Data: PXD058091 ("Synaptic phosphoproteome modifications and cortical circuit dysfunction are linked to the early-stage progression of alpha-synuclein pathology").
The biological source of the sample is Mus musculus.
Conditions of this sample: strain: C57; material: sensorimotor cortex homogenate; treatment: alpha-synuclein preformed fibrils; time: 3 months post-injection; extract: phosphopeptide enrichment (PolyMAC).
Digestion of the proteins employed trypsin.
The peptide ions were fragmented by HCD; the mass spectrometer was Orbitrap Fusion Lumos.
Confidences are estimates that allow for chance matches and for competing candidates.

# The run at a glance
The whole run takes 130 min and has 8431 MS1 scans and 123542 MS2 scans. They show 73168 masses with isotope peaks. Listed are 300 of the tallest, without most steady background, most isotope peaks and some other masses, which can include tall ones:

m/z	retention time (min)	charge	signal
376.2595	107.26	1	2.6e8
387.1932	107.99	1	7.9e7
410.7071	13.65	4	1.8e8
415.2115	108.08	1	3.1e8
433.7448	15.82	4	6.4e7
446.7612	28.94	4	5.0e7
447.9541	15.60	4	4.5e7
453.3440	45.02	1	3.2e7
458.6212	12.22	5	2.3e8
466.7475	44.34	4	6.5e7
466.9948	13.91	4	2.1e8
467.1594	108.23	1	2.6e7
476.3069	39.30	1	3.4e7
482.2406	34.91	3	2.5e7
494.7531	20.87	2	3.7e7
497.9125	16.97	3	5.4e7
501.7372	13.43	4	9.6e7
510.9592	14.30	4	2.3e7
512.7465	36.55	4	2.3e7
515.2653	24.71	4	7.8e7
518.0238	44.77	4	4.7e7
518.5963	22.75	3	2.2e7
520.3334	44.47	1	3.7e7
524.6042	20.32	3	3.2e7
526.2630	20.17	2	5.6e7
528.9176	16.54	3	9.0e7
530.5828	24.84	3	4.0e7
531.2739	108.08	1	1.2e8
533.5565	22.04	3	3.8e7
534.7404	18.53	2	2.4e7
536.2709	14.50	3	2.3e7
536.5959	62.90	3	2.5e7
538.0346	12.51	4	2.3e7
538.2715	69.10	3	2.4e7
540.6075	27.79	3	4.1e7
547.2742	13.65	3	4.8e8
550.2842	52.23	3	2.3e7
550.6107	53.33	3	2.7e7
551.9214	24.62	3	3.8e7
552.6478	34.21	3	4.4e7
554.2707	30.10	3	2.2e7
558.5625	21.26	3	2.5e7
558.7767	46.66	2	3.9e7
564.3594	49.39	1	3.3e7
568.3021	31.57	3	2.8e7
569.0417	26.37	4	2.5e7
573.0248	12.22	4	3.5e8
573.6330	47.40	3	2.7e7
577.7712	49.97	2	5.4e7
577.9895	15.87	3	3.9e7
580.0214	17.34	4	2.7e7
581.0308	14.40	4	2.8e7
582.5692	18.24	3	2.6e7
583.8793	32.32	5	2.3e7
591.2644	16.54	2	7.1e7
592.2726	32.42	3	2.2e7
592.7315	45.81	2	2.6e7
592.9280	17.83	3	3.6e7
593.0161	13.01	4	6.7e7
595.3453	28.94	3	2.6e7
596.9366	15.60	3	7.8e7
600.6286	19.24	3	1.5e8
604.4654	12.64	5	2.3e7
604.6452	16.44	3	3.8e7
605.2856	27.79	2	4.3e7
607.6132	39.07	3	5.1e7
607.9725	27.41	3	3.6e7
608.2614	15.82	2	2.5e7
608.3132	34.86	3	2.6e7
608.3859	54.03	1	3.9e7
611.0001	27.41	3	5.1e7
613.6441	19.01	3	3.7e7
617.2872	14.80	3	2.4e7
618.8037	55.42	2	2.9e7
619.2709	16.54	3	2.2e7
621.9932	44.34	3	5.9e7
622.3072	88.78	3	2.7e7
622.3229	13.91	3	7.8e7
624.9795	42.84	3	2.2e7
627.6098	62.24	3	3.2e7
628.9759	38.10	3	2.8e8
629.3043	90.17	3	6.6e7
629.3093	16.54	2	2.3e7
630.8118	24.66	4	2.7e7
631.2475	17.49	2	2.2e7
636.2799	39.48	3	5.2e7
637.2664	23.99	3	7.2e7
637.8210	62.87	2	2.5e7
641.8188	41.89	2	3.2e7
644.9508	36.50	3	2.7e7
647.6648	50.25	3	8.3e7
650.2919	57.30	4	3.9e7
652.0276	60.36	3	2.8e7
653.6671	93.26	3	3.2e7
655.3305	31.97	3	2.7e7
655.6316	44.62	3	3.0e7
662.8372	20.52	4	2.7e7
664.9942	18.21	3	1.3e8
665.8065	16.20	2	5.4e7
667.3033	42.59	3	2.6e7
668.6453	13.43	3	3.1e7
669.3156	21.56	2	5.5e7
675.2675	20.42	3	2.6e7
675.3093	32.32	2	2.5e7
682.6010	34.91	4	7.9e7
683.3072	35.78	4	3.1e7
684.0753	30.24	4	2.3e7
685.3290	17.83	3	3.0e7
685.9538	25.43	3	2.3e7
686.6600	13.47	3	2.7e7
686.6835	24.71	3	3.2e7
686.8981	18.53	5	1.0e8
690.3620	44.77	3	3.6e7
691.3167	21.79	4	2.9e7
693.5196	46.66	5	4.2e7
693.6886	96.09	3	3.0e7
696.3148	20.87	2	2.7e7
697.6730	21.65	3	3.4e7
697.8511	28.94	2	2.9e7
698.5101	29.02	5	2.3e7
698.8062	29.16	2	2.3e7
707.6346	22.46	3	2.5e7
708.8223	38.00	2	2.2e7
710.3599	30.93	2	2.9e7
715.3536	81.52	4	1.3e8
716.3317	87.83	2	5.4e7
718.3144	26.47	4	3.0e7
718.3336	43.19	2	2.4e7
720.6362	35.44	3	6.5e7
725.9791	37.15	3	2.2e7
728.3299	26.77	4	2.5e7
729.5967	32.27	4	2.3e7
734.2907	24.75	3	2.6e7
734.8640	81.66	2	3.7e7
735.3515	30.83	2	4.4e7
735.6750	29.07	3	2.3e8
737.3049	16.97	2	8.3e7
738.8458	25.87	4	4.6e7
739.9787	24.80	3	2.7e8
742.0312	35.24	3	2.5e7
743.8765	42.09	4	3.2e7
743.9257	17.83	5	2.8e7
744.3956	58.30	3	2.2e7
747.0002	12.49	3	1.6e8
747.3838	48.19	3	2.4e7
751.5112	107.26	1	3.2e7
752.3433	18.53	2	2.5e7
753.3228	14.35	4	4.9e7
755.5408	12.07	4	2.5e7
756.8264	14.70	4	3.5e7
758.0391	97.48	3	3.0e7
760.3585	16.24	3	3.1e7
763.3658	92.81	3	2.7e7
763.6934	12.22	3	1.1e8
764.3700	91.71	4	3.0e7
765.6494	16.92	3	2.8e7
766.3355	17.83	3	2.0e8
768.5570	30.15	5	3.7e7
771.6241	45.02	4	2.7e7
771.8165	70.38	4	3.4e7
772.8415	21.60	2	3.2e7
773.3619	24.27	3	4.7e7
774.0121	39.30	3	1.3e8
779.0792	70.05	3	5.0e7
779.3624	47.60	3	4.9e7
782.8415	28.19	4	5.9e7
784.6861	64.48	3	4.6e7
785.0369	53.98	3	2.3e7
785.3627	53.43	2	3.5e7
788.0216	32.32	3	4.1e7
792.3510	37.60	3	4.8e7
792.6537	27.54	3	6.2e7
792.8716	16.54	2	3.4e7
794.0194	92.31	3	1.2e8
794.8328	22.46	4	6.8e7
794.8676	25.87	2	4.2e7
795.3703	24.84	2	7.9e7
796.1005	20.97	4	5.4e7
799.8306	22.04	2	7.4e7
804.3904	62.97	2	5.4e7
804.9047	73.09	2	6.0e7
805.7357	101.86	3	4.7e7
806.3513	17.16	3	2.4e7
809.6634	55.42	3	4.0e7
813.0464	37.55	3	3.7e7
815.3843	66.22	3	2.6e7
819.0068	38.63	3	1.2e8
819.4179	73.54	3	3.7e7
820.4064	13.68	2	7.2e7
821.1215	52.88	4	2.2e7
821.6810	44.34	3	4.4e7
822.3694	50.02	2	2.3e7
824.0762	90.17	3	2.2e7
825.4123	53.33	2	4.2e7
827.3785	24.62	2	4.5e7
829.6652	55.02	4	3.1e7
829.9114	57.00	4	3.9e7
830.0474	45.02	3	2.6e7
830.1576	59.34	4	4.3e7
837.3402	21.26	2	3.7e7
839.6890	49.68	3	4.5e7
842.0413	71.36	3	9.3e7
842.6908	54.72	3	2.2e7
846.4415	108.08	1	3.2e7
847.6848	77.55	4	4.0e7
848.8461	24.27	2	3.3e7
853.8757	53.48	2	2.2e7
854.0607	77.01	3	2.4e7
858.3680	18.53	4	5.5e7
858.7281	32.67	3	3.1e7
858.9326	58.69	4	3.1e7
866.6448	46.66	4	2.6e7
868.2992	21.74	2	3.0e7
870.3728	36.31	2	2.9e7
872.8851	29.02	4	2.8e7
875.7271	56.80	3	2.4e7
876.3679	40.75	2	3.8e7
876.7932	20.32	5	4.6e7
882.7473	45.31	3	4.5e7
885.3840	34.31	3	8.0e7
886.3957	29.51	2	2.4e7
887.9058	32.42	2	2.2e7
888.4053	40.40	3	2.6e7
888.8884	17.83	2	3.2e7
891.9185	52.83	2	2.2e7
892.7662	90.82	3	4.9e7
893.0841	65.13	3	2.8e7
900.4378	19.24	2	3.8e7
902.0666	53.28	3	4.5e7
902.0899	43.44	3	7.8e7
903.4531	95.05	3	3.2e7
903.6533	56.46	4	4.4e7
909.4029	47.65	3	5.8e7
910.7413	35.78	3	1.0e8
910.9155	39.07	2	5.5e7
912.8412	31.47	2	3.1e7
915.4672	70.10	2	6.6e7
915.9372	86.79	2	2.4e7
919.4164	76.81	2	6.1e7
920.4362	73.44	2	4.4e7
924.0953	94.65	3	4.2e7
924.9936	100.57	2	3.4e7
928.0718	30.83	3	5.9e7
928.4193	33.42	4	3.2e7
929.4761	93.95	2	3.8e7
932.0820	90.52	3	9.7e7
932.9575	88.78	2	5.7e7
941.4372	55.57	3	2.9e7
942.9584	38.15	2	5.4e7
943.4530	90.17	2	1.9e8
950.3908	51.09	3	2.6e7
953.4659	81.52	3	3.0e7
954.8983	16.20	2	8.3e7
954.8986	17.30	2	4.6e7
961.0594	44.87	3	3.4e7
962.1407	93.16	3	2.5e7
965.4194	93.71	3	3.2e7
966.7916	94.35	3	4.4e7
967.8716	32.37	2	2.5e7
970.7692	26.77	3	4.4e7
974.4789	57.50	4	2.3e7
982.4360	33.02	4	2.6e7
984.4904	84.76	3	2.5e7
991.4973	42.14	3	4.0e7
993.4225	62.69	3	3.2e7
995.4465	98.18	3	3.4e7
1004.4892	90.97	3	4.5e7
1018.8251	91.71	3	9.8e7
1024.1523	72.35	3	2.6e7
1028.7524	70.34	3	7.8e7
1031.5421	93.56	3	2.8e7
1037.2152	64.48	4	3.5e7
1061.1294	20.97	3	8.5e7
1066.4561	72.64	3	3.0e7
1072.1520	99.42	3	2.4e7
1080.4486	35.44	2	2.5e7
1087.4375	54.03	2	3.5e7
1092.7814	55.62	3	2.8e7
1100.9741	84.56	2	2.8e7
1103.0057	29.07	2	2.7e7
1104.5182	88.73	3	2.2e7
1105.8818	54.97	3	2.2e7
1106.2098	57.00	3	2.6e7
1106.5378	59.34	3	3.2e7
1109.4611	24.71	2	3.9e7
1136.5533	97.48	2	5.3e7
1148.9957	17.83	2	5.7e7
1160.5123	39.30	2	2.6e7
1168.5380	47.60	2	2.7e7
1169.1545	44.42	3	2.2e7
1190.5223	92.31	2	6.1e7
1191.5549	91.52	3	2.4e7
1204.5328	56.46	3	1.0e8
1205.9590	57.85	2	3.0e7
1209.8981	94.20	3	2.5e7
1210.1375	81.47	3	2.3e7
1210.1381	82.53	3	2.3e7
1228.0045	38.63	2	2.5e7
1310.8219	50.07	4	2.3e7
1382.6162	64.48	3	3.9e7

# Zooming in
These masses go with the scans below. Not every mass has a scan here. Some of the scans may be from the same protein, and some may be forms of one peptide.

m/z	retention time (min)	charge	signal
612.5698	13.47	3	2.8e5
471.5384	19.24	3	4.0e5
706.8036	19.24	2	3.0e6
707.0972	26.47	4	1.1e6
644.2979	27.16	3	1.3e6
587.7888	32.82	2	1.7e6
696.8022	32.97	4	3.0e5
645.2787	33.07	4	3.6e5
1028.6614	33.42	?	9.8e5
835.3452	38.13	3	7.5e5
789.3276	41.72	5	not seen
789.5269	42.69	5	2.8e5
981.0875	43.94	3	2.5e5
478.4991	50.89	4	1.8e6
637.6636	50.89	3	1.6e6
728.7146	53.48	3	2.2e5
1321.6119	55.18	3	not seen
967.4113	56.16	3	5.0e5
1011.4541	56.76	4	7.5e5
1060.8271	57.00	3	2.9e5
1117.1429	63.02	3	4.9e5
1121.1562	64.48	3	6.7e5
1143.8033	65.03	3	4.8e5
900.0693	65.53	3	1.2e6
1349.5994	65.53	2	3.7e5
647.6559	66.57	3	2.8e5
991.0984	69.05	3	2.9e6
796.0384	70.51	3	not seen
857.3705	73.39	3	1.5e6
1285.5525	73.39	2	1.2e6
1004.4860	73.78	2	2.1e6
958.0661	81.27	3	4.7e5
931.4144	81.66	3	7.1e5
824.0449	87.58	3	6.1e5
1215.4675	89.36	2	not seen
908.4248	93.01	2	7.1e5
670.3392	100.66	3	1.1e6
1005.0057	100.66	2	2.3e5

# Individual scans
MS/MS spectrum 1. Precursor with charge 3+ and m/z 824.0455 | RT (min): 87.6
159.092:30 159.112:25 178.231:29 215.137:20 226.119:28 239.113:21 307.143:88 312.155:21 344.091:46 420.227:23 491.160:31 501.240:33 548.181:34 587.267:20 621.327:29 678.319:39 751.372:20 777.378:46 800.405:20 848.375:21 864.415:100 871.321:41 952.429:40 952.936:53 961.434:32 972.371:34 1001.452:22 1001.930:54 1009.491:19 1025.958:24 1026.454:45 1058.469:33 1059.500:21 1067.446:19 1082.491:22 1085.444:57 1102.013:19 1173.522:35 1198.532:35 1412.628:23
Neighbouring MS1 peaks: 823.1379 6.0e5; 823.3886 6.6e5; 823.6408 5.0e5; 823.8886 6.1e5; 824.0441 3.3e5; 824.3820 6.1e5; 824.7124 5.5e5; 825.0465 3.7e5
Matched peaks: W immonium at 159.092, internal TI at 215.137, internal HT at 239.113, y2 at 307.143, b3 at 344.091, y3 at 420.227, b4 at 491.160, y8^2+ at 501.240, b5 at 548.181, y10^2+ at 587.267, y5 at 678.319, y6 at 777.378, y14^2+ at 800.405, y7 at 864.415, b7 at 871.321, b17-H2O^2+ at 952.429, b17-H2O^2+ M+1 at 952.936, b17^2+ at 961.434, b8 at 972.371, b18^2+ at 1025.958, b18^2+ M+1 at 1026.454, b9-H2O at 1067.446, b19^2+ at 1082.491, b9 at 1085.444, y10 at 1173.522, b10 at 1198.532, b12 at 1412.628
Candidate: C(pyrocam)EAFGWHTIIVDGHSVEELC(cam)K
Confidence: 0.70
Not ruled out: none in contention
Source protein: Transketolase (Tkt, P40142), if the peptide is right

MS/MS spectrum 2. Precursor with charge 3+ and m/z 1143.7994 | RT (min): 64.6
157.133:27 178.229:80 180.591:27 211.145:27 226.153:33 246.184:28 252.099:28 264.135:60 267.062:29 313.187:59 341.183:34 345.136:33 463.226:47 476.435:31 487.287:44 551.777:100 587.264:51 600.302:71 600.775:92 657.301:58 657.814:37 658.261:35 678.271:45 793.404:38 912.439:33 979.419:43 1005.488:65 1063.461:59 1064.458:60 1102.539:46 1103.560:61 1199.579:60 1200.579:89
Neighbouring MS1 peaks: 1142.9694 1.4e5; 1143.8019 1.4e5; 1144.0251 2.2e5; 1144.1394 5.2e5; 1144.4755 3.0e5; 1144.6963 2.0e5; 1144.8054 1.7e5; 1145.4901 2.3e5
Matched peaks: a2 at 157.133, b3 at 313.187, y4 at 463.226, y11^2+ at 551.777, y12^2+ at 600.302, y18-NH3^2+ at 979.419, y10 at 1005.488, y11 at 1102.539, y12 at 1199.579
Candidate: AIQAGC(cam)S(ph)QEEDSVSLQS(ph)LS(ph)PPPSTGSLSNSR
Confidence: 0.10
Not ruled out: AIQAGC(cam)SQEEDS(ph)VSLQS(ph)LS(ph)PPPSTGSLSNSR (0.10); AIQAGC(cam)SQEEDSVS(ph)LQS(ph)LS(ph)PPPSTGSLSNSR (0.10); AIQAGC(cam)S(ph)QEEDSVS(ph)LQSLS(ph)PPPSTGSLSNSR (0.05)
The fragments leave the site open.
Source protein: Disks large-associated protein 4 (Dlgap4, B1AZP2), if the peptide is right

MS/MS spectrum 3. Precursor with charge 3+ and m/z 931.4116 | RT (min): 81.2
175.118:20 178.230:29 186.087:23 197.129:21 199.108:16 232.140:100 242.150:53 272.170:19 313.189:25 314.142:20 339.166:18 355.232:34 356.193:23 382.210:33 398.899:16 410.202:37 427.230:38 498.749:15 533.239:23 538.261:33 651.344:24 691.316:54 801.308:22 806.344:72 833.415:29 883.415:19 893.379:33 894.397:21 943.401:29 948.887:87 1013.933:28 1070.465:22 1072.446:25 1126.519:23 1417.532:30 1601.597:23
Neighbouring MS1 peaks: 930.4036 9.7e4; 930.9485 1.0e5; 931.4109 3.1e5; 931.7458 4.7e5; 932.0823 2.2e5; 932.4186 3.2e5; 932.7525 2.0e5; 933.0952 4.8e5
Matched peaks: y1 at 175.118, internal AN at 186.087, y2 at 232.140, internal LQ at 242.150, internal IQA at 313.189, b4 at 314.142, internal LQL at 355.232, internal NLQ at 356.193, b5-NH3 at 410.202, b5 at 427.230, y4 at 533.239, b6-NH3 at 538.261, b7-NH3 at 651.344, y6 at 691.316, y14-H3PO4^2+ at 801.308, y7 at 806.344, y16-H3PO4^2+ at 893.379, y8 at 943.401, y18-H3PO4^2+ at 1013.933, y9 at 1072.446, y14-H3PO4 at 1601.597
Candidate: GAANLQLIQALSDS(ph)EEEHDSAWDGR
Confidence: 0.60
Not ruled out: GAANLQLIQALS(ph)DSEEEHDSAWDGR (0.40)
The fragments leave the site open.
Source protein: DDB1- and CUL4-associated factor 11 (Dcaf11, Q91VU6)

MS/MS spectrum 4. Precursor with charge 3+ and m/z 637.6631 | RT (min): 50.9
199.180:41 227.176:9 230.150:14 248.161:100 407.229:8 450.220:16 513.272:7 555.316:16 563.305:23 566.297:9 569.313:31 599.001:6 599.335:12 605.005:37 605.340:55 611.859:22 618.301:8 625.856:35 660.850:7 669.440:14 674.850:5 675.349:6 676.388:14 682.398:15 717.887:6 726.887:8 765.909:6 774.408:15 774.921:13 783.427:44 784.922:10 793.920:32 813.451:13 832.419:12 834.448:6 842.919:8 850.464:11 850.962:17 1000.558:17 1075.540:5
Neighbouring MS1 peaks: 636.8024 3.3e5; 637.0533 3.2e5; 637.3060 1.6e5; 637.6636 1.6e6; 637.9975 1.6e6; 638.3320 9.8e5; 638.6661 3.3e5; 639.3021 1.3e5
Matched peaks: a2 at 199.180, b2 at 227.176, y2-H2O at 230.150, y2 at 248.161, y7^2+ at 407.229, y4 at 450.220, y5 at 563.305, b10-H3PO4^2+ at 569.313, p-H3PO4^3+ at 605.005, p-H3PO4^3+ M+1 at 605.340, b10^2+ at 618.301, b11-H3PO4^2+ at 625.856, b6 at 669.440, b11^2+ at 674.850, b11^2+ M+1 at 675.349, y6 at 676.388, b12-H3PO4^2+ at 682.398, b14-H3PO4^2+ at 783.427, y14-H3PO4^2+ at 793.920, y7 at 813.451, b14^2+ at 832.419, y14^2+ at 842.919, y15-H3PO4^2+ at 850.464, y15-H3PO4^2+ M+1 at 850.962, b9-H3PO4 at 1000.558, y9 at 1075.540
Candidate: LLGTRKS(ph)FDHLISDTK
Confidence: 0.80
Not ruled out: LLGT(ph)RKSFDHLISDTK (0.20)
The fragments leave the site open.
Source protein: Neurofibromin (Nf1, Q04690)

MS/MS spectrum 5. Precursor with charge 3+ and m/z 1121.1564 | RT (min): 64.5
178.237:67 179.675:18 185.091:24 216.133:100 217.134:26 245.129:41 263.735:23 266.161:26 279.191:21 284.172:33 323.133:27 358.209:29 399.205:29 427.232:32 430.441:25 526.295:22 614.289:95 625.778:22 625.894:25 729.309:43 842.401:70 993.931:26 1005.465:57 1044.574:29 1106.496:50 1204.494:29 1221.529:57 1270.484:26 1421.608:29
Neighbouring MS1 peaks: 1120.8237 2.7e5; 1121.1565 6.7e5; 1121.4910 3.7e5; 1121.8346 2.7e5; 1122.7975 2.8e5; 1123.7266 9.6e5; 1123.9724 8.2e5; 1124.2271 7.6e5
Matched peaks: nothing assigned
Candidate: unknown

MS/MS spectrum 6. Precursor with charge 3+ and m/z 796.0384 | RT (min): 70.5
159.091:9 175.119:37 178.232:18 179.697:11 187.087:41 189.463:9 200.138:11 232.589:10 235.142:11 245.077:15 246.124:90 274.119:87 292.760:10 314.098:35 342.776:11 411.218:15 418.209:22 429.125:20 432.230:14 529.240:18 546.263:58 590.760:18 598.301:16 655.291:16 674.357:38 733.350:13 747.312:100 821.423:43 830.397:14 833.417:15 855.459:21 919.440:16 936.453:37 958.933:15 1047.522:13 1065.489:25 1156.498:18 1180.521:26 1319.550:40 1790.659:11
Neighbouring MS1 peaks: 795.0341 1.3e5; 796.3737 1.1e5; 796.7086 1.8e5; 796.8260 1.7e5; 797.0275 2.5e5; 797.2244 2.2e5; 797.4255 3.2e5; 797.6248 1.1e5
Matched peaks: y1 at 175.119, y8^2+ at 411.218, b5 at 655.291, y7 at 674.357, y14^2+ at 733.350, y8 at 821.423, y9 at 936.453
Candidate: RLT(ph)GFHETSNINDFSAGVANR
Confidence: 0.70
Not ruled out: RLTGFHETS(ph)NINDFSAGVANR (0.10); RLTGFHET(ph)SNINDFSAGVANR (0.05)
The fragments leave the site open.
Source protein: Glutamine synthetase (Glul, P15105)

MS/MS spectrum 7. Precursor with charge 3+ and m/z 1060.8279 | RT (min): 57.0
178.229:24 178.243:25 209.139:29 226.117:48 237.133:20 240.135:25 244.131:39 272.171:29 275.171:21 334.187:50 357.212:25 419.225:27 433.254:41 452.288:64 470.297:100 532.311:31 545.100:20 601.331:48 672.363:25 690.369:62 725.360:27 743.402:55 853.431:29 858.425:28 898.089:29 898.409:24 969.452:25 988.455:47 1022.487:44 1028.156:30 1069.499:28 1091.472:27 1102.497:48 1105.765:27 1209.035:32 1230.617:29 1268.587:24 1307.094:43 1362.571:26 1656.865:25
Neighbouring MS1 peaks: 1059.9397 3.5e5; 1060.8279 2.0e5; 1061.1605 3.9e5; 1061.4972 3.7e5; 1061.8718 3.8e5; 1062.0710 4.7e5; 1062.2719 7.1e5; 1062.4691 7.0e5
Matched peaks: internal VH-CO at 209.139, internal VH at 237.133, internal DK at 244.131, y2 at 275.171, internal PVH at 334.187, b3 at 357.212, y4 at 419.225, internal PVHV at 433.254, b4-H2O at 452.288, b4 at 470.297, y5 at 532.311, y6-H3PO4 at 601.331, y7-H3PO4 at 672.363, internal PVHVYE at 725.360, y8-H3PO4 at 743.402, y9-H3PO4 at 858.425, p-H3PO4^3+ at 1028.156, y11-H3PO4 at 1102.497, y22-H3PO4^2+ at 1209.035, y24-H3PO4^2+ at 1307.094
Candidate: LDKLPVHVYEVDEEADKDEDAAS(ph)LGSQK
Confidence: 0.90
Not ruled out: none in contention
Source protein: Dedicator of cytokinesis protein 9 (Dock9, Q8BIK4)

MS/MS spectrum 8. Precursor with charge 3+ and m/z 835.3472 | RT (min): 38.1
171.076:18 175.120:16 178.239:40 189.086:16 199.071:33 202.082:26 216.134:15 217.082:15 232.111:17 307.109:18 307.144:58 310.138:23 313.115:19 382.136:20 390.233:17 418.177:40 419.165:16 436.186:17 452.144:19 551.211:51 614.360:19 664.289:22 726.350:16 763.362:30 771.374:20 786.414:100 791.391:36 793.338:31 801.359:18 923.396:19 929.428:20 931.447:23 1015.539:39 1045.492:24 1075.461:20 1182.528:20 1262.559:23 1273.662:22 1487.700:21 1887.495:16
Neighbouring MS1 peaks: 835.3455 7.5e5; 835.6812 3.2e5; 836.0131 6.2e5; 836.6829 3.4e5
Matched peaks: a2 at 189.086, b2-H2O at 199.071, internal SN at 202.082, b2 at 217.082, y2 at 307.144, b3-H2O at 313.115, y3-H2O at 418.177, y3-NH3 at 419.165, y3 at 436.186, y4 at 551.211, y5 at 664.289, y6 at 763.362, y13^2+ at 793.338, y8-H3PO4 at 931.447, y9-H3PO4 at 1045.492, y13-H3PO4 at 1487.700
Candidate: ESNSNQC(cam)VYAAHNS(ph)VVIDEC(cam)K
Confidence: 0.90
Not ruled out: none in contention
Source protein: Excitatory amino acid transporter 2 (Slc1a2, P43006)

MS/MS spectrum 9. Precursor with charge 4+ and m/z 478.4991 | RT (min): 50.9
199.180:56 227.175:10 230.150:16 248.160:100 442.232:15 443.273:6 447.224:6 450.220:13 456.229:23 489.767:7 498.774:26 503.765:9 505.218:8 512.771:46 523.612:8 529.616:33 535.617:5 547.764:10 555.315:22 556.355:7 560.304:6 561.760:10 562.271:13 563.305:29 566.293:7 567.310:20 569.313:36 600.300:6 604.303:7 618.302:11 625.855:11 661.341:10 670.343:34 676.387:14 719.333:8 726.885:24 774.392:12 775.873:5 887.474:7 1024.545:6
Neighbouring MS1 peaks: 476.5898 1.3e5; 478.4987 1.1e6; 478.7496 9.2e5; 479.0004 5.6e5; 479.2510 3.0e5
Matched peaks: a2 at 199.180, b2 at 227.175, y2-H2O at 230.150, y2 at 248.160, b8-H3PO4^2+ at 443.273, y4 at 450.220, y8-NH3^2+ at 456.229, y14^3+ at 562.271, y5 at 563.305, b10-H3PO4^2+ at 569.313, b10^2+ at 618.302, b11-H3PO4^2+ at 625.855, y6 at 676.387
Candidate: LLGTRKS(ph)FDHLISDTK
Confidence: 0.65
Not ruled out: LLGT(ph)RKSFDHLISDTK (0.25)
The fragments leave the site open.
Source protein: Neurofibromin (Nf1, Q04690)

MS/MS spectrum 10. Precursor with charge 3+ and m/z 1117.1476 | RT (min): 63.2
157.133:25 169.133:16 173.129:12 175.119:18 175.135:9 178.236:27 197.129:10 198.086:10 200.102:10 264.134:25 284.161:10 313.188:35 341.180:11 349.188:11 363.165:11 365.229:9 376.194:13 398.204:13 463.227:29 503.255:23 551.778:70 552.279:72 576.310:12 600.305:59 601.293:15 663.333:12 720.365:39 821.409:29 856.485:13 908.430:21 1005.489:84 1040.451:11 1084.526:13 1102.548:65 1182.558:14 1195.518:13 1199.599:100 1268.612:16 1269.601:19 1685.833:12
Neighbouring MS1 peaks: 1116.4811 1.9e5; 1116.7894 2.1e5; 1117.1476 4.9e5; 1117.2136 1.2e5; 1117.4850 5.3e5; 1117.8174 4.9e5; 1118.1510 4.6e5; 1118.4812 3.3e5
Matched peaks: a2 at 157.133, y1 at 175.119, internal QA at 200.102, b3 at 313.188, y3 at 376.194, y4 at 463.227, y10^2+ at 503.255, y11^2+ at 551.778, y11^2+ M+1 at 552.279, y5 at 576.310, y12^2+ at 600.305, y7 at 720.365, y8 at 821.409, y10 at 1005.489, y11-H2O at 1084.526, y11 at 1102.548, y12 at 1199.599, y13-H3PO4 at 1268.612
Candidate: AIQAGC(cam)S(ph)QEEDSVSLQSLS(ph)PPPSTGSLSNSR
Confidence: 0.25
Not ruled out: AIQAGC(cam)SQEEDSVSLQS(ph)LS(ph)PPPSTGSLSNSR (0.15); AIQAGC(cam)SQEEDS(ph)VSLQSLS(ph)PPPSTGSLSNSR (0.15); AIQAGC(cam)SQEEDSVS(ph)LQSLS(ph)PPPSTGSLSNSR (0.15)
The fragments leave the site open.
Source protein: Disks large-associated protein 4 (Dlgap4, B1AZP2), if the peptide is right

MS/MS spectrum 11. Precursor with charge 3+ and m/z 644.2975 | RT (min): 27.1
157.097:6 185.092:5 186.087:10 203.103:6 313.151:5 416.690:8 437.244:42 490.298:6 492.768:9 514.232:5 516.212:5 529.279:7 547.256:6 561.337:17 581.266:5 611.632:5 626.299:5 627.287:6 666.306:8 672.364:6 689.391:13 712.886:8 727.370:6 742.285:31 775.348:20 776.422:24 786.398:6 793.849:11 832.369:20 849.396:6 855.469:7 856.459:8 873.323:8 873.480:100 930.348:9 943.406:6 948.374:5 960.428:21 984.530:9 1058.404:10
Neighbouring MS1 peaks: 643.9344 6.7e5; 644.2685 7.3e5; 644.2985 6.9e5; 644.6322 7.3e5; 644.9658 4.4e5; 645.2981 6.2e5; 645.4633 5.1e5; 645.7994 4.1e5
Matched peaks: internal PS-CO at 157.097, internal PS at 185.092, internal GQ at 186.087, internal QPS at 313.151, b8-H3PO4^2+ at 416.690, y8^2+ at 437.244, y4 at 490.298, b5-H3PO4 at 529.279, y5 at 561.337, p-H3PO4^3+ at 611.632, y6-NH3 at 672.364, y6 at 689.391, b6 at 742.285, b7-H3PO4 at 775.348, y7 at 776.422, b8-H3PO4 at 832.369, y8-H2O at 855.469, y8-NH3 at 856.459, b7 at 873.323, y8 at 873.480, b8 at 930.348, b9-H3PO4 at 960.428, b9 at 1058.404
Candidate: KS(ph)MSLDMGQPSQANTKK
Confidence: 0.60
Not ruled out: KSMS(ph)LDMGQPSQANTKK (0.40)
The fragments leave the site open.
Source protein: Neurofibromin (Nf1, Q04690)

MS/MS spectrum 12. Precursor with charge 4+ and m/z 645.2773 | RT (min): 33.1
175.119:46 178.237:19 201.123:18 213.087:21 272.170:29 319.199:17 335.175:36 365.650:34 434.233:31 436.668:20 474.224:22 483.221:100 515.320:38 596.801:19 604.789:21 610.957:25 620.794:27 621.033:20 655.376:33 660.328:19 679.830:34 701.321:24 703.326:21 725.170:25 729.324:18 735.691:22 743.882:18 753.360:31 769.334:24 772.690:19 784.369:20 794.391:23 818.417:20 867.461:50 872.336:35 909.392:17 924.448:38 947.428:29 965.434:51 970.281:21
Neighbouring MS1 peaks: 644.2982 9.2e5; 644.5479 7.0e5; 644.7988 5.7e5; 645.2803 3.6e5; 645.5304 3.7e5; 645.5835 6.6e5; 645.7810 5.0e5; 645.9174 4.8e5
Matched peaks: y1 at 175.119, y5^2+ at 335.175, y7^2+ at 474.224, y11-H3PO4^2+ at 679.830, y6 at 784.369, y13-H3PO4^2+ at 794.391, y15-H3PO4^2+ at 924.448, y7 at 947.428
Candidate: M(ox)QEDIEMTKTQS(ph)IYDDKNHR
Confidence: 0.45
Not ruled out: M(ox)QEDIEMTKT(ph)QSIYDDKNHR (0.40)
The fragments leave the site open.
Source protein: Excitatory amino acid transporter 2 (Slc1a2, P43006)

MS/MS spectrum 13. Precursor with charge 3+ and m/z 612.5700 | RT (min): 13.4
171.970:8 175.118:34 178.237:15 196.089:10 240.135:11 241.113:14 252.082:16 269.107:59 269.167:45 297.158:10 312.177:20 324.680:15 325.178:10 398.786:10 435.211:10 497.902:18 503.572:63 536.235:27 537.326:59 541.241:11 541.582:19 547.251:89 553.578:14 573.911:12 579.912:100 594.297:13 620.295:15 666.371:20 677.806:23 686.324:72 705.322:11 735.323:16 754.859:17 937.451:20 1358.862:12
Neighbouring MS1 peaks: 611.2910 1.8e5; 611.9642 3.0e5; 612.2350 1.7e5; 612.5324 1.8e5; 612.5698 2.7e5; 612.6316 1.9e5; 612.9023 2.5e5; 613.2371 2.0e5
Matched peaks: y1 at 175.118, a2 at 241.113, b2 at 269.107, y4^2+ at 269.167, y2 at 312.177, y5-H2O^2+ at 324.680, y5-NH3^2+ at 325.178, y4 at 537.326, p-H3PO4^3+ at 579.912, y10-H3PO4^2+ at 594.297, y5 at 666.371, y11-H3PO4^2+ at 677.806, y12-H3PO4^2+ at 735.323, y8-H3PO4 at 937.451
Candidate: MHDS(ph)HLSS(ph)DEPKHR
Confidence: 0.60
Not ruled out: MHDS(ph)HLS(ph)SDEPKHR (0.40)
The fragments leave the site open.
Source protein: Excitatory amino acid transporter 2 (Slc1a2, P43006)

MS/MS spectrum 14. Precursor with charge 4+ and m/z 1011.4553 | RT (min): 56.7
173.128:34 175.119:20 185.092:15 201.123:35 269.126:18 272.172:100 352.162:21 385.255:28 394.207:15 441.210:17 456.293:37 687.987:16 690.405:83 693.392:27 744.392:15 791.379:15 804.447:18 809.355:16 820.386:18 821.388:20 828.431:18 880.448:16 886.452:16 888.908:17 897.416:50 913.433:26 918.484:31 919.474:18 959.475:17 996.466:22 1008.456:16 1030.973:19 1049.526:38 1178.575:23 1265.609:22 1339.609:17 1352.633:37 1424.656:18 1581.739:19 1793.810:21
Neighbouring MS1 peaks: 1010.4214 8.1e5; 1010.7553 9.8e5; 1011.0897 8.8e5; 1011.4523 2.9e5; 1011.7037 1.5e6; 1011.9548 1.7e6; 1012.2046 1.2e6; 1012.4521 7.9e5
Matched peaks: a2 at 173.128, y1 at 175.119, internal PS at 185.092, b2 at 201.123, internal PGN at 269.126, y2 at 272.172, y3 at 385.255, internal PGNTA at 441.210, y4 at 456.293, y6 at 690.405, b8-H2O at 693.392, y15^2+ at 791.379, y7 at 804.447, y17-NH3^2+ at 888.908, y17^2+ at 897.416, y8 at 918.484, y19^2+ at 996.466, y20-H3PO4^2+ at 1030.973, y9 at 1049.526, y10 at 1178.575, y11 at 1265.609, y12 at 1352.633, y15 at 1581.739, y17 at 1793.810
Candidate: TVVGPSVAPGNTAPS(ph)PSSPTS(ph)PTPDGTASSEMNNPHAIPR
Confidence: 0.30
Not ruled out: TVVGPSVAPGNTAPSPSS(ph)PTS(ph)PTPDGTASSEMNNPHAIPR (0.20); TVVGPS(ph)VAPGNTAPSPSSPTS(ph)PTPDGTASSEMNNPHAIPR (0.10); TVVGPSVAPGNT(ph)APSPSSPTS(ph)PTPDGTASSEMNNPHAIPR (0.05)
The fragments leave the site open.
Source protein: Protein numb homolog (Numb, Q9QZS3), if the peptide is right

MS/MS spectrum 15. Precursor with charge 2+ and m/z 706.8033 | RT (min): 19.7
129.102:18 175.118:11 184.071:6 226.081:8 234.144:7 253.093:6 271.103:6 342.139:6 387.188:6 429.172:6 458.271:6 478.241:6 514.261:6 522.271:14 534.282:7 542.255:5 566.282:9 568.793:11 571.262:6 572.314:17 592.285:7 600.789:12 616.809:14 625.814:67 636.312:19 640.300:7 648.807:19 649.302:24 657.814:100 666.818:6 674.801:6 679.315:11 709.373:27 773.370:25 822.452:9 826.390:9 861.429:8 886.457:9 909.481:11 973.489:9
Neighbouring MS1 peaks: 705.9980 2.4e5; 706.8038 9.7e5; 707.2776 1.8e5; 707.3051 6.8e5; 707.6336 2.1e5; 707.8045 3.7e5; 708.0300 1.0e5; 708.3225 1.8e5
Matched peaks: y1 at 175.118, b3-H3PO4 at 184.071, b4-H3PO4 at 271.103, b5-H3PO4 at 342.139, y6^2+ at 387.188, b6-H3PO4 at 429.172, y4-CH4SO at 458.271, y8-H2O^2+ at 478.241, y4 at 522.271, y10-CH4SO^2+ at 534.282, b7-H3PO4 at 542.255, y10^2+ at 566.282, y5-CH4SO at 572.314, y11-H3PO4^2+ at 600.789, y5 at 636.312, p-H3PO4^2+ at 657.814, p-CH4SO^2+ at 674.801, b8-H3PO4 at 679.315, y6-CH4SO at 709.373, y6 at 773.370, y7-CH4SO at 822.452, y7 at 886.457, y8 at 973.489
Candidate: GGS(ph)SASLHNSLM(ox)R
Confidence: 0.85
Not ruled out: GGSS(ph)ASLHNSLM(ox)R (0.05); GGSSAS(ph)LHNSLM(ox)R (0.05)
The fragments leave the site open.
Source protein: Sodium/potassium/calcium exchanger 2 (Slc24a2, Q8BUN9)

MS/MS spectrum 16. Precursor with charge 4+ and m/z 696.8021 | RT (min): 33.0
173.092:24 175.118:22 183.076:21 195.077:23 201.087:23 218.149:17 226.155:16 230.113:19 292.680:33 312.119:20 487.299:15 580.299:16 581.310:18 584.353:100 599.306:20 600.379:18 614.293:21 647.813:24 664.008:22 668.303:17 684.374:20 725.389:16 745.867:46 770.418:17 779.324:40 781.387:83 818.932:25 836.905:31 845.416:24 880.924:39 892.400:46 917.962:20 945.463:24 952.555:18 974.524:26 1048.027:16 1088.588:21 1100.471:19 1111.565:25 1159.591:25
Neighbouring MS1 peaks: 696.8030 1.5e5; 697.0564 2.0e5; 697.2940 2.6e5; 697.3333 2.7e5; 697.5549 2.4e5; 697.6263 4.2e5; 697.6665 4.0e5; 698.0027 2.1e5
Matched peaks: y1 at 175.118, b2 at 230.113, y5^2+ at 292.680, y4 at 487.299, y5 at 584.353, y13^2+ at 684.374, y15^2+ at 770.418, y16^2+ at 818.932, y18-H3PO4^2+ at 917.962, y9 at 952.555, y20-H3PO4^2+ at 1048.027
Candidate: TQNSC(cam)MEES(ph)PTAGDKDGPTLPSKPR selected as M+1
Confidence: 0.55
Not ruled out: TQN(deam)S(ph)C(cam)MEESPTAGDKDGPTLPSKPR (0.25); TQNS(ph)C(cam)MEESPTAGDKDGPTLPSKPR selected as M+1 (0.05)
Source protein: a variant or close relative of Sodium/potassium/calcium exchanger 2 (Slc24a2, Q8BUN9)

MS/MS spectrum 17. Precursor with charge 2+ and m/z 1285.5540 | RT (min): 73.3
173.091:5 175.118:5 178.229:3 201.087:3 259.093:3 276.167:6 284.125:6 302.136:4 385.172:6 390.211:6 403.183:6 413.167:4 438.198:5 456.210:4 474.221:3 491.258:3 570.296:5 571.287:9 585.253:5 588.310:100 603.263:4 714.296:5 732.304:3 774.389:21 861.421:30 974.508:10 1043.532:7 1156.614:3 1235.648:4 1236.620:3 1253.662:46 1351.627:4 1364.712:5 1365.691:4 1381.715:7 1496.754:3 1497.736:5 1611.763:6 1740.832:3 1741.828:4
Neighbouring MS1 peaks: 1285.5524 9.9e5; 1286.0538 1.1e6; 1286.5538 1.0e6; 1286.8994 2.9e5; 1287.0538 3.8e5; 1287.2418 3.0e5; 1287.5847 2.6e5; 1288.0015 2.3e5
Matched peaks: b2 at 173.091, y1 at 175.118, internal AE at 201.087, internal EE at 259.093, y2 at 276.167, b3-H2O at 284.125, b3 at 302.136, b4-H2O at 385.172, y3 at 390.211, b4 at 403.183, b5-H2O at 456.210, b5 at 474.221, y4 at 491.258, y5-H2O at 570.296, y5-NH3 at 571.287, b6-H2O at 585.253, y5 at 588.310, b6 at 603.263, b7-H2O at 714.296, b7 at 732.304, y6 at 774.389, y7 at 861.421, y8 at 974.508, y9-H3PO4 at 1043.532, y10-H3PO4 at 1156.614, y11-H3PO4 at 1253.662, y12-H3PO4 at 1381.715, y13-H3PO4 at 1496.754, y15-H3PO4 at 1740.832, y15-H3PO4 M+1 at 1741.828
Candidate: ATETAEEEDDQPLS(ph)LSWPTNTR
Confidence: 0.99
Not ruled out: none in contention
Source protein: Sodium/potassium/calcium exchanger 2 (Slc24a2, Q8BUN9)

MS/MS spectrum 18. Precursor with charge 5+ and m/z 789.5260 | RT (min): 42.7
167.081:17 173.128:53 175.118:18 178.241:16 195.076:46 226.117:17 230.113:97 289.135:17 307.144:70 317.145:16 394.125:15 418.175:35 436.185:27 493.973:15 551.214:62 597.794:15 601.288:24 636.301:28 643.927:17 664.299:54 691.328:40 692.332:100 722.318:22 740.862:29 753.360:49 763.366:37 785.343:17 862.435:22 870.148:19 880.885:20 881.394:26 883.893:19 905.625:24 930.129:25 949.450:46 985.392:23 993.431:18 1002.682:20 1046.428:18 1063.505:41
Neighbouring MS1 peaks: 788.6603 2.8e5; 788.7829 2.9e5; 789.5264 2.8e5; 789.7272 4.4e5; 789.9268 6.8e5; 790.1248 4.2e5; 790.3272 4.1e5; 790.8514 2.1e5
Matched peaks: b2 at 230.113, y2-H2O at 289.135, y2 at 307.144, b3 at 317.145, y3-H2O at 418.175, y3 at 436.185, y4 at 551.214, y11^2+ at 636.301, y5 at 664.299, y13^2+ at 753.360, y6 at 763.366, y7 at 862.435, y9 at 1063.505
Candidate: TQSIY(ph)DDKNHRES(ph)NSN(deam)QC(cam)VYAAHNSVVIDEC(cam)K selected as M+1
Confidence: 0.20
Not ruled out: TQSIY(ph)DDKNHRES(ph)N(deam)SNQC(cam)VYAAHNSVVIDEC(cam)K selected as M+1 (0.20); TQSIY(ph)DDKN(deam)HRES(ph)NSNQC(cam)VYAAHNSVVIDEC(cam)K selected as M+1 (0.15); TQSIYDDKNHRES(ph)NS(ph)NQC(cam)VYAAHNSVVIDEC(cam)K selected as M+2 (0.10)
Source protein: Excitatory amino acid transporter 2 (Slc1a2, P43006), if the peptide is right

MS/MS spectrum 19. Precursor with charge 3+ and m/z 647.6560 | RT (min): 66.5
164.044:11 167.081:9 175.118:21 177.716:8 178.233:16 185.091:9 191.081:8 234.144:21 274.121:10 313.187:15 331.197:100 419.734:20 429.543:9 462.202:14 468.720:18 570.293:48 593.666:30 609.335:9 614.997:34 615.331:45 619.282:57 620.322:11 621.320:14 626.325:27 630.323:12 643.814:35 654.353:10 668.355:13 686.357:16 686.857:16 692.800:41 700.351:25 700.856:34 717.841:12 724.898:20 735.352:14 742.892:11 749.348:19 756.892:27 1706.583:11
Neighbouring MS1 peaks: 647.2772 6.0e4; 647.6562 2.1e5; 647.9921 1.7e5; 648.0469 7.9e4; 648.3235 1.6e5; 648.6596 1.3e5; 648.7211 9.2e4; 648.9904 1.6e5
Matched peaks: internal PS-H2O at 167.081, internal PS at 185.091, y2 at 234.144, y3-H2O at 313.187, y3 at 331.197, b7-H3PO4^2+ at 419.734, b7^2+ at 468.720, b10-H3PO4^2+ at 570.293, p-H3PO4^3+ at 614.997, p-H3PO4^3+ M+1 at 615.331, b10^2+ at 619.282, p-CH4SO^3+ at 626.325, b11-H3PO4^2+ at 643.814, y12-NH3^2+ at 686.857, b11^2+ at 692.800, b12-H3PO4^2+ at 700.351, b12-H3PO4^2+ M+1 at 700.856, b12^2+ at 749.348, b13-H3PO4^2+ at 756.892
Candidate: RS(ph)LDRLDSVDM(ox)LLPSK
Confidence: 0.85
Not ruled out: none in contention
Source protein: Disks large-associated protein 4 (Dlgap4, B1AZP2)

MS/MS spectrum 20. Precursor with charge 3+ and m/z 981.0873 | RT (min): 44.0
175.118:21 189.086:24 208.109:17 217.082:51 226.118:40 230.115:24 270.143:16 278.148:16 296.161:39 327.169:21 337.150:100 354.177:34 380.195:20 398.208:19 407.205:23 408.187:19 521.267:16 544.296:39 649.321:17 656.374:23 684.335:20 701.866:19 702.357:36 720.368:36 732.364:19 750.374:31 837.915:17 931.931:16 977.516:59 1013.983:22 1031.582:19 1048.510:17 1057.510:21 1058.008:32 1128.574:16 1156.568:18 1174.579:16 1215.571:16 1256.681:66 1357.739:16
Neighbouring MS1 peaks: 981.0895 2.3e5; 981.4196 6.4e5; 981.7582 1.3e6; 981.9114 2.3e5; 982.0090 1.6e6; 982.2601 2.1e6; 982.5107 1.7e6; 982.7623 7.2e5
Matched peaks: nothing assigned
Candidate: none found
A peptide near this m/z would explain some peaks: QPQAPPTPQQTPATQTQGLPTQAQATPQHQQQHLLK/4 at m/z 981.76, with b2 at 226.118, b3 at 354.177, b7 at 720.368, b11 at 1174.579, y10 at 1256.681, y11 at 1357.739

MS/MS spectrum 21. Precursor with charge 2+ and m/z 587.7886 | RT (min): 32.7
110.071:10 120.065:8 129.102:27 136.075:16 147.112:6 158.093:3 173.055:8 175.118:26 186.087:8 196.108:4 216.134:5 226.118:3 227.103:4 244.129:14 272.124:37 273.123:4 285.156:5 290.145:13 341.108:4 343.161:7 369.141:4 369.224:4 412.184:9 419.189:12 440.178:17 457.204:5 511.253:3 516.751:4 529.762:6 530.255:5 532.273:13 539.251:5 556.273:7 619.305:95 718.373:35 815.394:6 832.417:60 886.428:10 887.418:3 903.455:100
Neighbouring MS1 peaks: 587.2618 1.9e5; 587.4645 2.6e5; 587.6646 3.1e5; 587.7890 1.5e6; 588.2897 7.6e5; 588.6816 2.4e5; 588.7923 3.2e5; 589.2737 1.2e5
Matched peaks: y1-NH3 at 158.093, b2 at 173.055, y1 at 175.118, internal AN at 186.087, a3 at 244.129, b3 at 272.124, y2-NH3 at 273.123, internal VAN at 285.156, y2 at 290.145, b4 at 343.161, y3 at 419.189, b5-NH3 at 440.178, b5 at 457.204, y4 at 532.273, b6-NH3 at 539.251, b6 at 556.273, y5 at 619.305, y6 at 718.373, y7-NH3 at 815.394, y7 at 832.417, y8-NH3 at 886.428, y8 at 903.455
Candidate: DGVANVSIEDR
Confidence: 0.99
Not ruled out: none in contention
Source protein: Superoxide dismutase [Cu-Zn] (Sod1, P08228)

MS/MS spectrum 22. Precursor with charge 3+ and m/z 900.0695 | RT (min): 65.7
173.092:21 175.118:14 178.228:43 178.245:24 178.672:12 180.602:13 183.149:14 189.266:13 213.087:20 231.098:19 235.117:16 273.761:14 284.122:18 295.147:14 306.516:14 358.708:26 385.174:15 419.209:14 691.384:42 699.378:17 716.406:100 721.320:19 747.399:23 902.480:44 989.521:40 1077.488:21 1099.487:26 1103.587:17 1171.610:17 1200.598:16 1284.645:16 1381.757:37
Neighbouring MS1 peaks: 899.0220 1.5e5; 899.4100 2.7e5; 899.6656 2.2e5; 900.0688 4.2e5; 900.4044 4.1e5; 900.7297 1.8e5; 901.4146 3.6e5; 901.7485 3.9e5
Compared with scan 17, this peptide measures about 128.09 Da heavier. The peaks in common include scan 17's b2. Shifted by that mass: that scan's y5 to 716.406 (y6 here), y6 to 902.480 (y7 here), y7 to 989.521 (y8 here).
Matched peaks: b2 at 173.092, internal TE-H2O at 213.087, internal TE at 231.098, b3-H2O at 284.122, y6^2+ at 358.708, b4-H2O at 385.174, y12-H3PO4^2+ at 691.384, y6-NH3 at 699.378, y6 at 716.406, y7 at 902.480, y8 at 989.521, y10-H3PO4 at 1171.610, y12-H3PO4 at 1381.757
Candidate: ATETAEEEDDQPLS(ph)LSWPTNTRK
Confidence: 0.90
Not ruled out: none in contention
Source protein: Sodium/potassium/calcium exchanger 2 (Slc24a2, Q8BUN9)

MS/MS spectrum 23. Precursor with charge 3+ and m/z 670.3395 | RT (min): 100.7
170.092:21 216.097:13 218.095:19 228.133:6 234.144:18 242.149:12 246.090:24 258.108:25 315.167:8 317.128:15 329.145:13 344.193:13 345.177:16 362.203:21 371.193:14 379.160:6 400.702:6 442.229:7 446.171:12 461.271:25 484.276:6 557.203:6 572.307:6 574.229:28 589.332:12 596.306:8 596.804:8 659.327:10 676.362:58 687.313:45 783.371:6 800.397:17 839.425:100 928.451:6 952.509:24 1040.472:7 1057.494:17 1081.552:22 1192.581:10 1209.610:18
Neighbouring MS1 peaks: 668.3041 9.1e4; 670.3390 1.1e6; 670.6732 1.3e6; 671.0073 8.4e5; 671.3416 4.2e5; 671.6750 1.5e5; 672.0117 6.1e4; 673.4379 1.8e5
Matched peaks: internal SQ at 216.097, a2 at 218.095, internal QV at 228.133, y2 at 234.144, internal QI at 242.149, b2 at 246.090, internal EQ at 258.108, internal SQV at 315.167, b3 at 317.128, internal AEQ at 329.145, y3-H2O at 344.193, y3-NH3 at 345.177, y3 at 362.203, internal EQI at 371.193, internal YSQ at 379.160, internal AEQI at 442.229, b4 at 446.171, y4 at 461.271, internal EQII at 484.276, b5-NH3 at 557.203, y5-NH3 at 572.307, b5 at 574.229, y5 at 589.332, y10-H2O^2+ at 596.306, y10-H2O^2+ M+1 at 596.804, y6 at 676.362, b6 at 687.313, b7-NH3 at 783.371, b7 at 800.397, y7 at 839.425, b8 at 928.451, y8 at 952.509, b9-NH3 at 1040.472, b9 at 1057.494, y9 at 1081.552, y10-NH3 at 1192.581, y10 at 1209.610
Candidate: NMAEQIIQEIYSQVQSK
Confidence: 0.99
Not ruled out: none in contention
Source protein: Transketolase (Tkt, P40142)

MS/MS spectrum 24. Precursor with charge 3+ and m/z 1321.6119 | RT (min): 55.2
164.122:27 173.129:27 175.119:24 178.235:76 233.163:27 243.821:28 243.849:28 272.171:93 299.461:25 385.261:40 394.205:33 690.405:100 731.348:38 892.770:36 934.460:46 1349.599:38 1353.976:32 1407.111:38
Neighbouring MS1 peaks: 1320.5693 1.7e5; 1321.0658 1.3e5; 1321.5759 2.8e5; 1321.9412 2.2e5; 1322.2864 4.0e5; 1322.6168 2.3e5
Matched peaks: a2 at 173.129, y1 at 175.119, y2 at 272.171, y3 at 385.261, y6 at 690.405, y26-NH3^2+ at 1349.599
Candidate: TVVGPSVAPGNTAPSPSSPTS(ph)PTPDGTASSEMNNPHAIPR
Confidence: 0.15
Not ruled out: TVVGPSVAPGNTAPSPSS(ph)PTSPTPDGTASSEMNNPHAIPR (0.10); TVVGPSVAPGNTAPS(ph)PSSPTSPTPDGTASSEMNNPHAIPR (0.10); TVVGPSVAPGNTAPSPSSPTSPT(ph)PDGTASSEMNNPHAIPR (0.05)
The fragments leave the site open.
Source protein: Protein numb homolog (Numb, Q9QZS3), if the peptide is right

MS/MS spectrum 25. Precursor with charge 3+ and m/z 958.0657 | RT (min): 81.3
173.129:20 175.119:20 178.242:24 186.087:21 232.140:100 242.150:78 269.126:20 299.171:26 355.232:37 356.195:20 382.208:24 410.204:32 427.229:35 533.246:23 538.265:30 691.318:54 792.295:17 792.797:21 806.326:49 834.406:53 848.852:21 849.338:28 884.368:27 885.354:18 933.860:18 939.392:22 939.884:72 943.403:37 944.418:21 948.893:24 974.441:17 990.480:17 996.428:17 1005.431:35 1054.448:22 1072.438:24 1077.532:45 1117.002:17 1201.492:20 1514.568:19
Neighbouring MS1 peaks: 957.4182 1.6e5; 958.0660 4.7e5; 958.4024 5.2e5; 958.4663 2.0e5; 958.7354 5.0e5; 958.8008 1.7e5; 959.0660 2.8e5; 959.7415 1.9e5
Matched peaks: y1 at 175.119, y2 at 232.140, internal ANL at 299.171, internal LQL at 355.232, internal NLQ at 356.195, b5-NH3 at 410.204, b5 at 427.229, y4 at 533.246, b6-NH3 at 538.265, y6 at 691.318, y8 at 943.403, y9 at 1072.438, y10 at 1201.492, y13-H3PO4 at 1514.568
Candidate: GAANLQLIQALS(ph)DS(ph)EEEHDSAWDGR
Confidence: 0.90
Not ruled out: none in contention
Source protein: DDB1- and CUL4-associated factor 11 (Dcaf11, Q91VU6)

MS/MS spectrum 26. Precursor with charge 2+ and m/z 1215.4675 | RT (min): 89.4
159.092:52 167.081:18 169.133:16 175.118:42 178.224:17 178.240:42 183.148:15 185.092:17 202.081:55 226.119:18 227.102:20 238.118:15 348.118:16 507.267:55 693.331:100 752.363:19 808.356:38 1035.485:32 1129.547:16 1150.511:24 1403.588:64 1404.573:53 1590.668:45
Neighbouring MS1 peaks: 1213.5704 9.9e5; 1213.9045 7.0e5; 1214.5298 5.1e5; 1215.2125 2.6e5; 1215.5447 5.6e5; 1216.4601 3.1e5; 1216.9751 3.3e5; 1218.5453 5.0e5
Matched peaks: W immonium at 159.092, y1 at 175.118, b2 at 202.081, y5 at 507.267, y7 at 693.331, y8 at 808.356, y10 at 1035.485, y11 at 1150.511
Candidate: SNISGWWS(ph)S(ph)DDNLDGEGGAFR
Confidence: 0.50
Not ruled out: SNIS(ph)GWWS(ph)SDDNLDGEGGAFR (0.15); SNIS(ph)GWWSS(ph)DDNLDGEGGAFR (0.15)
The fragments leave the site open.
Source protein: Disks large-associated protein 4 (Dlgap4, B1AZP2)

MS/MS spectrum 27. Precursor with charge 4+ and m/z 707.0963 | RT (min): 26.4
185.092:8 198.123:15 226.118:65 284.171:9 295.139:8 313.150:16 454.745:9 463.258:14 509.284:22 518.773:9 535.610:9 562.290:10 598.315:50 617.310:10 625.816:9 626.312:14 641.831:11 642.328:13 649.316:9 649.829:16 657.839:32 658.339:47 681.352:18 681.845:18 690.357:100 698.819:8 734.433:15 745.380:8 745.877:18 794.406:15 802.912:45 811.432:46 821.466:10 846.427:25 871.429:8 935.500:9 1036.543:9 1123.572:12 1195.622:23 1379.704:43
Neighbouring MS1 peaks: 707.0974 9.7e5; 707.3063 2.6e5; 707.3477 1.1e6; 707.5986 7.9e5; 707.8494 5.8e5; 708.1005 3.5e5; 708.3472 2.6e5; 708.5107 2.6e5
Matched peaks: internal SP at 185.092, internal PQ-CO at 198.123, internal PQ at 226.118, y2 at 284.171, internal PQS-H2O at 295.139, internal PQS at 313.150, b9-H3PO4^2+ at 454.745, y4 at 509.284, b10-H3PO4^2+ at 518.773, y14^3+ at 535.610, b11-H3PO4^2+ at 562.290, y10^2+ at 598.315, y11^2+ at 641.831, y11^2+ M+1 at 642.328, y12-H2O^2+ at 681.352, y12-NH3^2+ at 681.845, y12^2+ at 690.357, y6 at 734.433, y13-H2O^2+ at 745.380, y13-NH3^2+ at 745.877, y14-NH3^2+ at 794.406, y14^2+ at 802.912, b8-H3PO4 at 811.432, y7 at 821.466, y15^2+ at 846.427, y8 at 935.500, b10-H3PO4 at 1036.543, b11-H3PO4 at 1123.572, y10 at 1195.622, y12 at 1379.704
Candidate: AVKDTLS(ph)NPQSPQPSPYNSPKPQHK
Confidence: 0.60
Not ruled out: AVKDT(ph)LSNPQSPQPSPYNSPKPQHK (0.35)
The fragments leave the site open.
Source protein: E3 ubiquitin-protein ligase NEDD4-like (Nedd4l, Q8CFI0)

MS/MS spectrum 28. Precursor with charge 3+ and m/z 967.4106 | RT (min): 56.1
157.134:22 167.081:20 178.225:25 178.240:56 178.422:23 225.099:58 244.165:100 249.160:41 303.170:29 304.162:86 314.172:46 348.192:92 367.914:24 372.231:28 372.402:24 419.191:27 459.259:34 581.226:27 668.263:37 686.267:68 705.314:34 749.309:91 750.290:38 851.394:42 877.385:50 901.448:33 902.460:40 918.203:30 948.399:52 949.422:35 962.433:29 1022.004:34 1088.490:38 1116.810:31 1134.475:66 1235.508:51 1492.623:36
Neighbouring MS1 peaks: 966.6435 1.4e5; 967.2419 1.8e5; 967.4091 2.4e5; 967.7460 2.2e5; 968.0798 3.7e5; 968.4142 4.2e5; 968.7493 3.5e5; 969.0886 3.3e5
Matched peaks: b2 at 225.099, y2 at 244.165, y5-H2O^2+ at 314.172, y3 at 372.231, y4 at 459.259, b6-H2O at 581.226, b7-H2O at 668.263, b7 at 686.267, b15 at 1492.623
Candidate: SHSESASPSALSSS(ph)PNNLS(ph)PTGWSQPK
Confidence: 0.10
Not ruled out: SHSESASPSALS(ph)SSPNNLS(ph)PTGWSQPK (0.10); SHSESASPS(ph)ALSSSPNNLS(ph)PTGWSQPK (0.05); SHSESASPSALSS(ph)SPNNLS(ph)PTGWSQPK (0.05)
The fragments leave the site open.
Source protein: RAF proto-oncogene serine/threonine-protein kinase (Raf1, Q99N57), if the peptide is right

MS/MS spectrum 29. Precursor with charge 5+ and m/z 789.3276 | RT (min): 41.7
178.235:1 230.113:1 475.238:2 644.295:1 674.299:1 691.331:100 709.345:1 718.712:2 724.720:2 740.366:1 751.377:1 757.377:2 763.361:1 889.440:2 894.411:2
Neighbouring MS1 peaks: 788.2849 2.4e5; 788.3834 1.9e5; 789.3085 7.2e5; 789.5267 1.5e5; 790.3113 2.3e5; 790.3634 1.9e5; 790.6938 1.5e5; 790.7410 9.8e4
Matched peaks: nothing assigned
Candidate: no reliable match

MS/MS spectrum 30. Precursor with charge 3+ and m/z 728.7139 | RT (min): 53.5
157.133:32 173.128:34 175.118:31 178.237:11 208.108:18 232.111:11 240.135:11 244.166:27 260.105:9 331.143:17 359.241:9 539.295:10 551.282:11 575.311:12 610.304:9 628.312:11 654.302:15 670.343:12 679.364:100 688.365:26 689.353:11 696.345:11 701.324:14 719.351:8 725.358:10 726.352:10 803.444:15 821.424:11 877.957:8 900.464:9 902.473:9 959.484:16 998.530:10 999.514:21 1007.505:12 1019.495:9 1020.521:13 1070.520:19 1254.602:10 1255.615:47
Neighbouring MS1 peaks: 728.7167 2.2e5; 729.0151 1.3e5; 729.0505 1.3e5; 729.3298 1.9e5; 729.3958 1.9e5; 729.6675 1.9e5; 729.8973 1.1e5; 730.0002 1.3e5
Matched peaks: b3 at 331.143, y4 at 551.282, y16^2+ at 877.957, b9 at 900.464, y7 at 902.473, y18^2+ at 1007.505, y9-H2O at 1070.520
Candidate: AVC(cam)VLKGDGPVQ(deam)GTIHFEQK
Confidence: 0.70
Not ruled out: AVC(cam)VLKGDGPVQGTIHFEQK selected as M+1 (0.10)
The 1 Da shift has two readings: isotope or deamidation.
Source protein: Superoxide dismutase [Cu-Zn] (Sod1, P08228), if the peptide is right

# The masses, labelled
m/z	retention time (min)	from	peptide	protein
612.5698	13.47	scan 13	MHDS(ph)HLSS(ph)DEPKHR (site uncertain)	Slc1a2
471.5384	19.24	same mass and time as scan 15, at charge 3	GGS(ph)SASLHNSLM(ox)R (site uncertain)	Slc24a2
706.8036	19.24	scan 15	GGS(ph)SASLHNSLM(ox)R (site uncertain)	Slc24a2
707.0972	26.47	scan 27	AVKDTLS(ph)NPQSPQPSPYNSPKPQHK (site uncertain)	Nedd4l
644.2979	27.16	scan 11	KS(ph)MSLDMGQPSQANTKK (site uncertain)	Nf1
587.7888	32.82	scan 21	DGVANVSIEDR	Sod1
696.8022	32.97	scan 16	TQNSC(cam)MEES(ph)PTAGDKDGPTLPSKPR selected as M+1 (modification uncertain)	a variant or close relative of Slc24a2
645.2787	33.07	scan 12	M(ox)QEDIEMTKTQS(ph)IYDDKNHR (site uncertain)	Slc1a2
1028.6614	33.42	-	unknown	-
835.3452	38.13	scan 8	ESNSNQC(cam)VYAAHNS(ph)VVIDEC(cam)K	Slc1a2
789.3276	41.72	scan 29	unknown	-
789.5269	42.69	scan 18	TQSIY(ph)DDKNHRES(ph)NSN(deam)QC(cam)VYAAHNSVVIDEC(cam)K selected as M+1 (only a guess)	Slc1a2, if the peptide is right
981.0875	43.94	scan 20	unknown	-
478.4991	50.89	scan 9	LLGTRKS(ph)FDHLISDTK (site uncertain)	Nf1
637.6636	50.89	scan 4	LLGTRKS(ph)FDHLISDTK (site uncertain)	Nf1
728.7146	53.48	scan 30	AVC(cam)VLKGDGPVQ(deam)GTIHFEQK (uncertain)	Sod1, if the peptide is right
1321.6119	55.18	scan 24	TVVGPSVAPGNTAPSPSSPTS(ph)PTPDGTASSEMNNPHAIPR (only a guess)	Numb, if the peptide is right
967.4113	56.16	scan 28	SHSESASPSALSSS(ph)PNNLS(ph)PTGWSQPK (only a guess)	Raf1, if the peptide is right
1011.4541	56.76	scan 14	TVVGPSVAPGNTAPS(ph)PSSPTS(ph)PTPDGTASSEMNNPHAIPR (only a guess)	Numb, if the peptide is right
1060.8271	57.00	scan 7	LDKLPVHVYEVDEEADKDEDAAS(ph)LGSQK	Dock9
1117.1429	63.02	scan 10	AIQAGC(cam)S(ph)QEEDSVSLQSLS(ph)PPPSTGSLSNSR (only a guess)	Dlgap4, if the peptide is right
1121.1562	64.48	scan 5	unknown	-
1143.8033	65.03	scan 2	AIQAGC(cam)S(ph)QEEDSVSLQS(ph)LS(ph)PPPSTGSLSNSR (only a guess)	Dlgap4, if the peptide is right
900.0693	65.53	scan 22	ATETAEEEDDQPLS(ph)LSWPTNTRK	Slc24a2
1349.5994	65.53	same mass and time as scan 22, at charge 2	ATETAEEEDDQPLS(ph)LSWPTNTRK	Slc24a2
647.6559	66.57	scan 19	RS(ph)LDRLDSVDM(ox)LLPSK	Dlgap4
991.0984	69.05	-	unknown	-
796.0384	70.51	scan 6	RLT(ph)GFHETSNINDFSAGVANR (site uncertain)	Glul
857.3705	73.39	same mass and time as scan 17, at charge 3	ATETAEEEDDQPLS(ph)LSWPTNTR	Slc24a2
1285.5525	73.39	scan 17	ATETAEEEDDQPLS(ph)LSWPTNTR	Slc24a2
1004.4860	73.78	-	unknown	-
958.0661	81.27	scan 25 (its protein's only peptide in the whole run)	GAANLQLIQALS(ph)DS(ph)EEEHDSAWDGR	Dcaf11 (rests on one peptide)
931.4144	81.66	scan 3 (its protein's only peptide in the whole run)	GAANLQLIQALSDS(ph)EEEHDSAWDGR (site uncertain)	Dcaf11 (rests on one peptide)
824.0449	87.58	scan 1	C(pyrocam)EAFGWHTIIVDGHSVEELC(cam)K (uncertain)	Tkt, if the peptide is right
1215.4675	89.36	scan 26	SNISGWWS(ph)S(ph)DDNLDGEGGAFR (site uncertain)	Dlgap4
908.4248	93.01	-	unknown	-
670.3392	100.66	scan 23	NMAEQIIQEIYSQVQSK	Tkt
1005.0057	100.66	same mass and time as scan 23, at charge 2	NMAEQIIQEIYSQVQSK	Tkt

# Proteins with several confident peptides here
- Scans 4, 9 and 11: 2 peptides of Neurofibromin (Nf1, Q04690). These scans cover residues 2522-2554 of its 2841 residues.
- Scans 8, 12 and 13: 3 peptides of Excitatory amino acid transporter 2 (Slc1a2, P43006). These scans cover residues 18-31 and 509-549 of its 572 residues. Scan 18 may belong here too.
- Scans 15, 16, 17 and 22: 4 peptides of Sodium/potassium/calcium exchanger 2 (Slc24a2, Q8BUN9) or of its close relatives.
- Scans 19 and 26: 2 peptides of Disks large-associated protein 4 (Dlgap4, B1AZP2). These scans cover residues 199-219 and 414-429 of its 992 residues. Scans 2 and 10 may belong here too.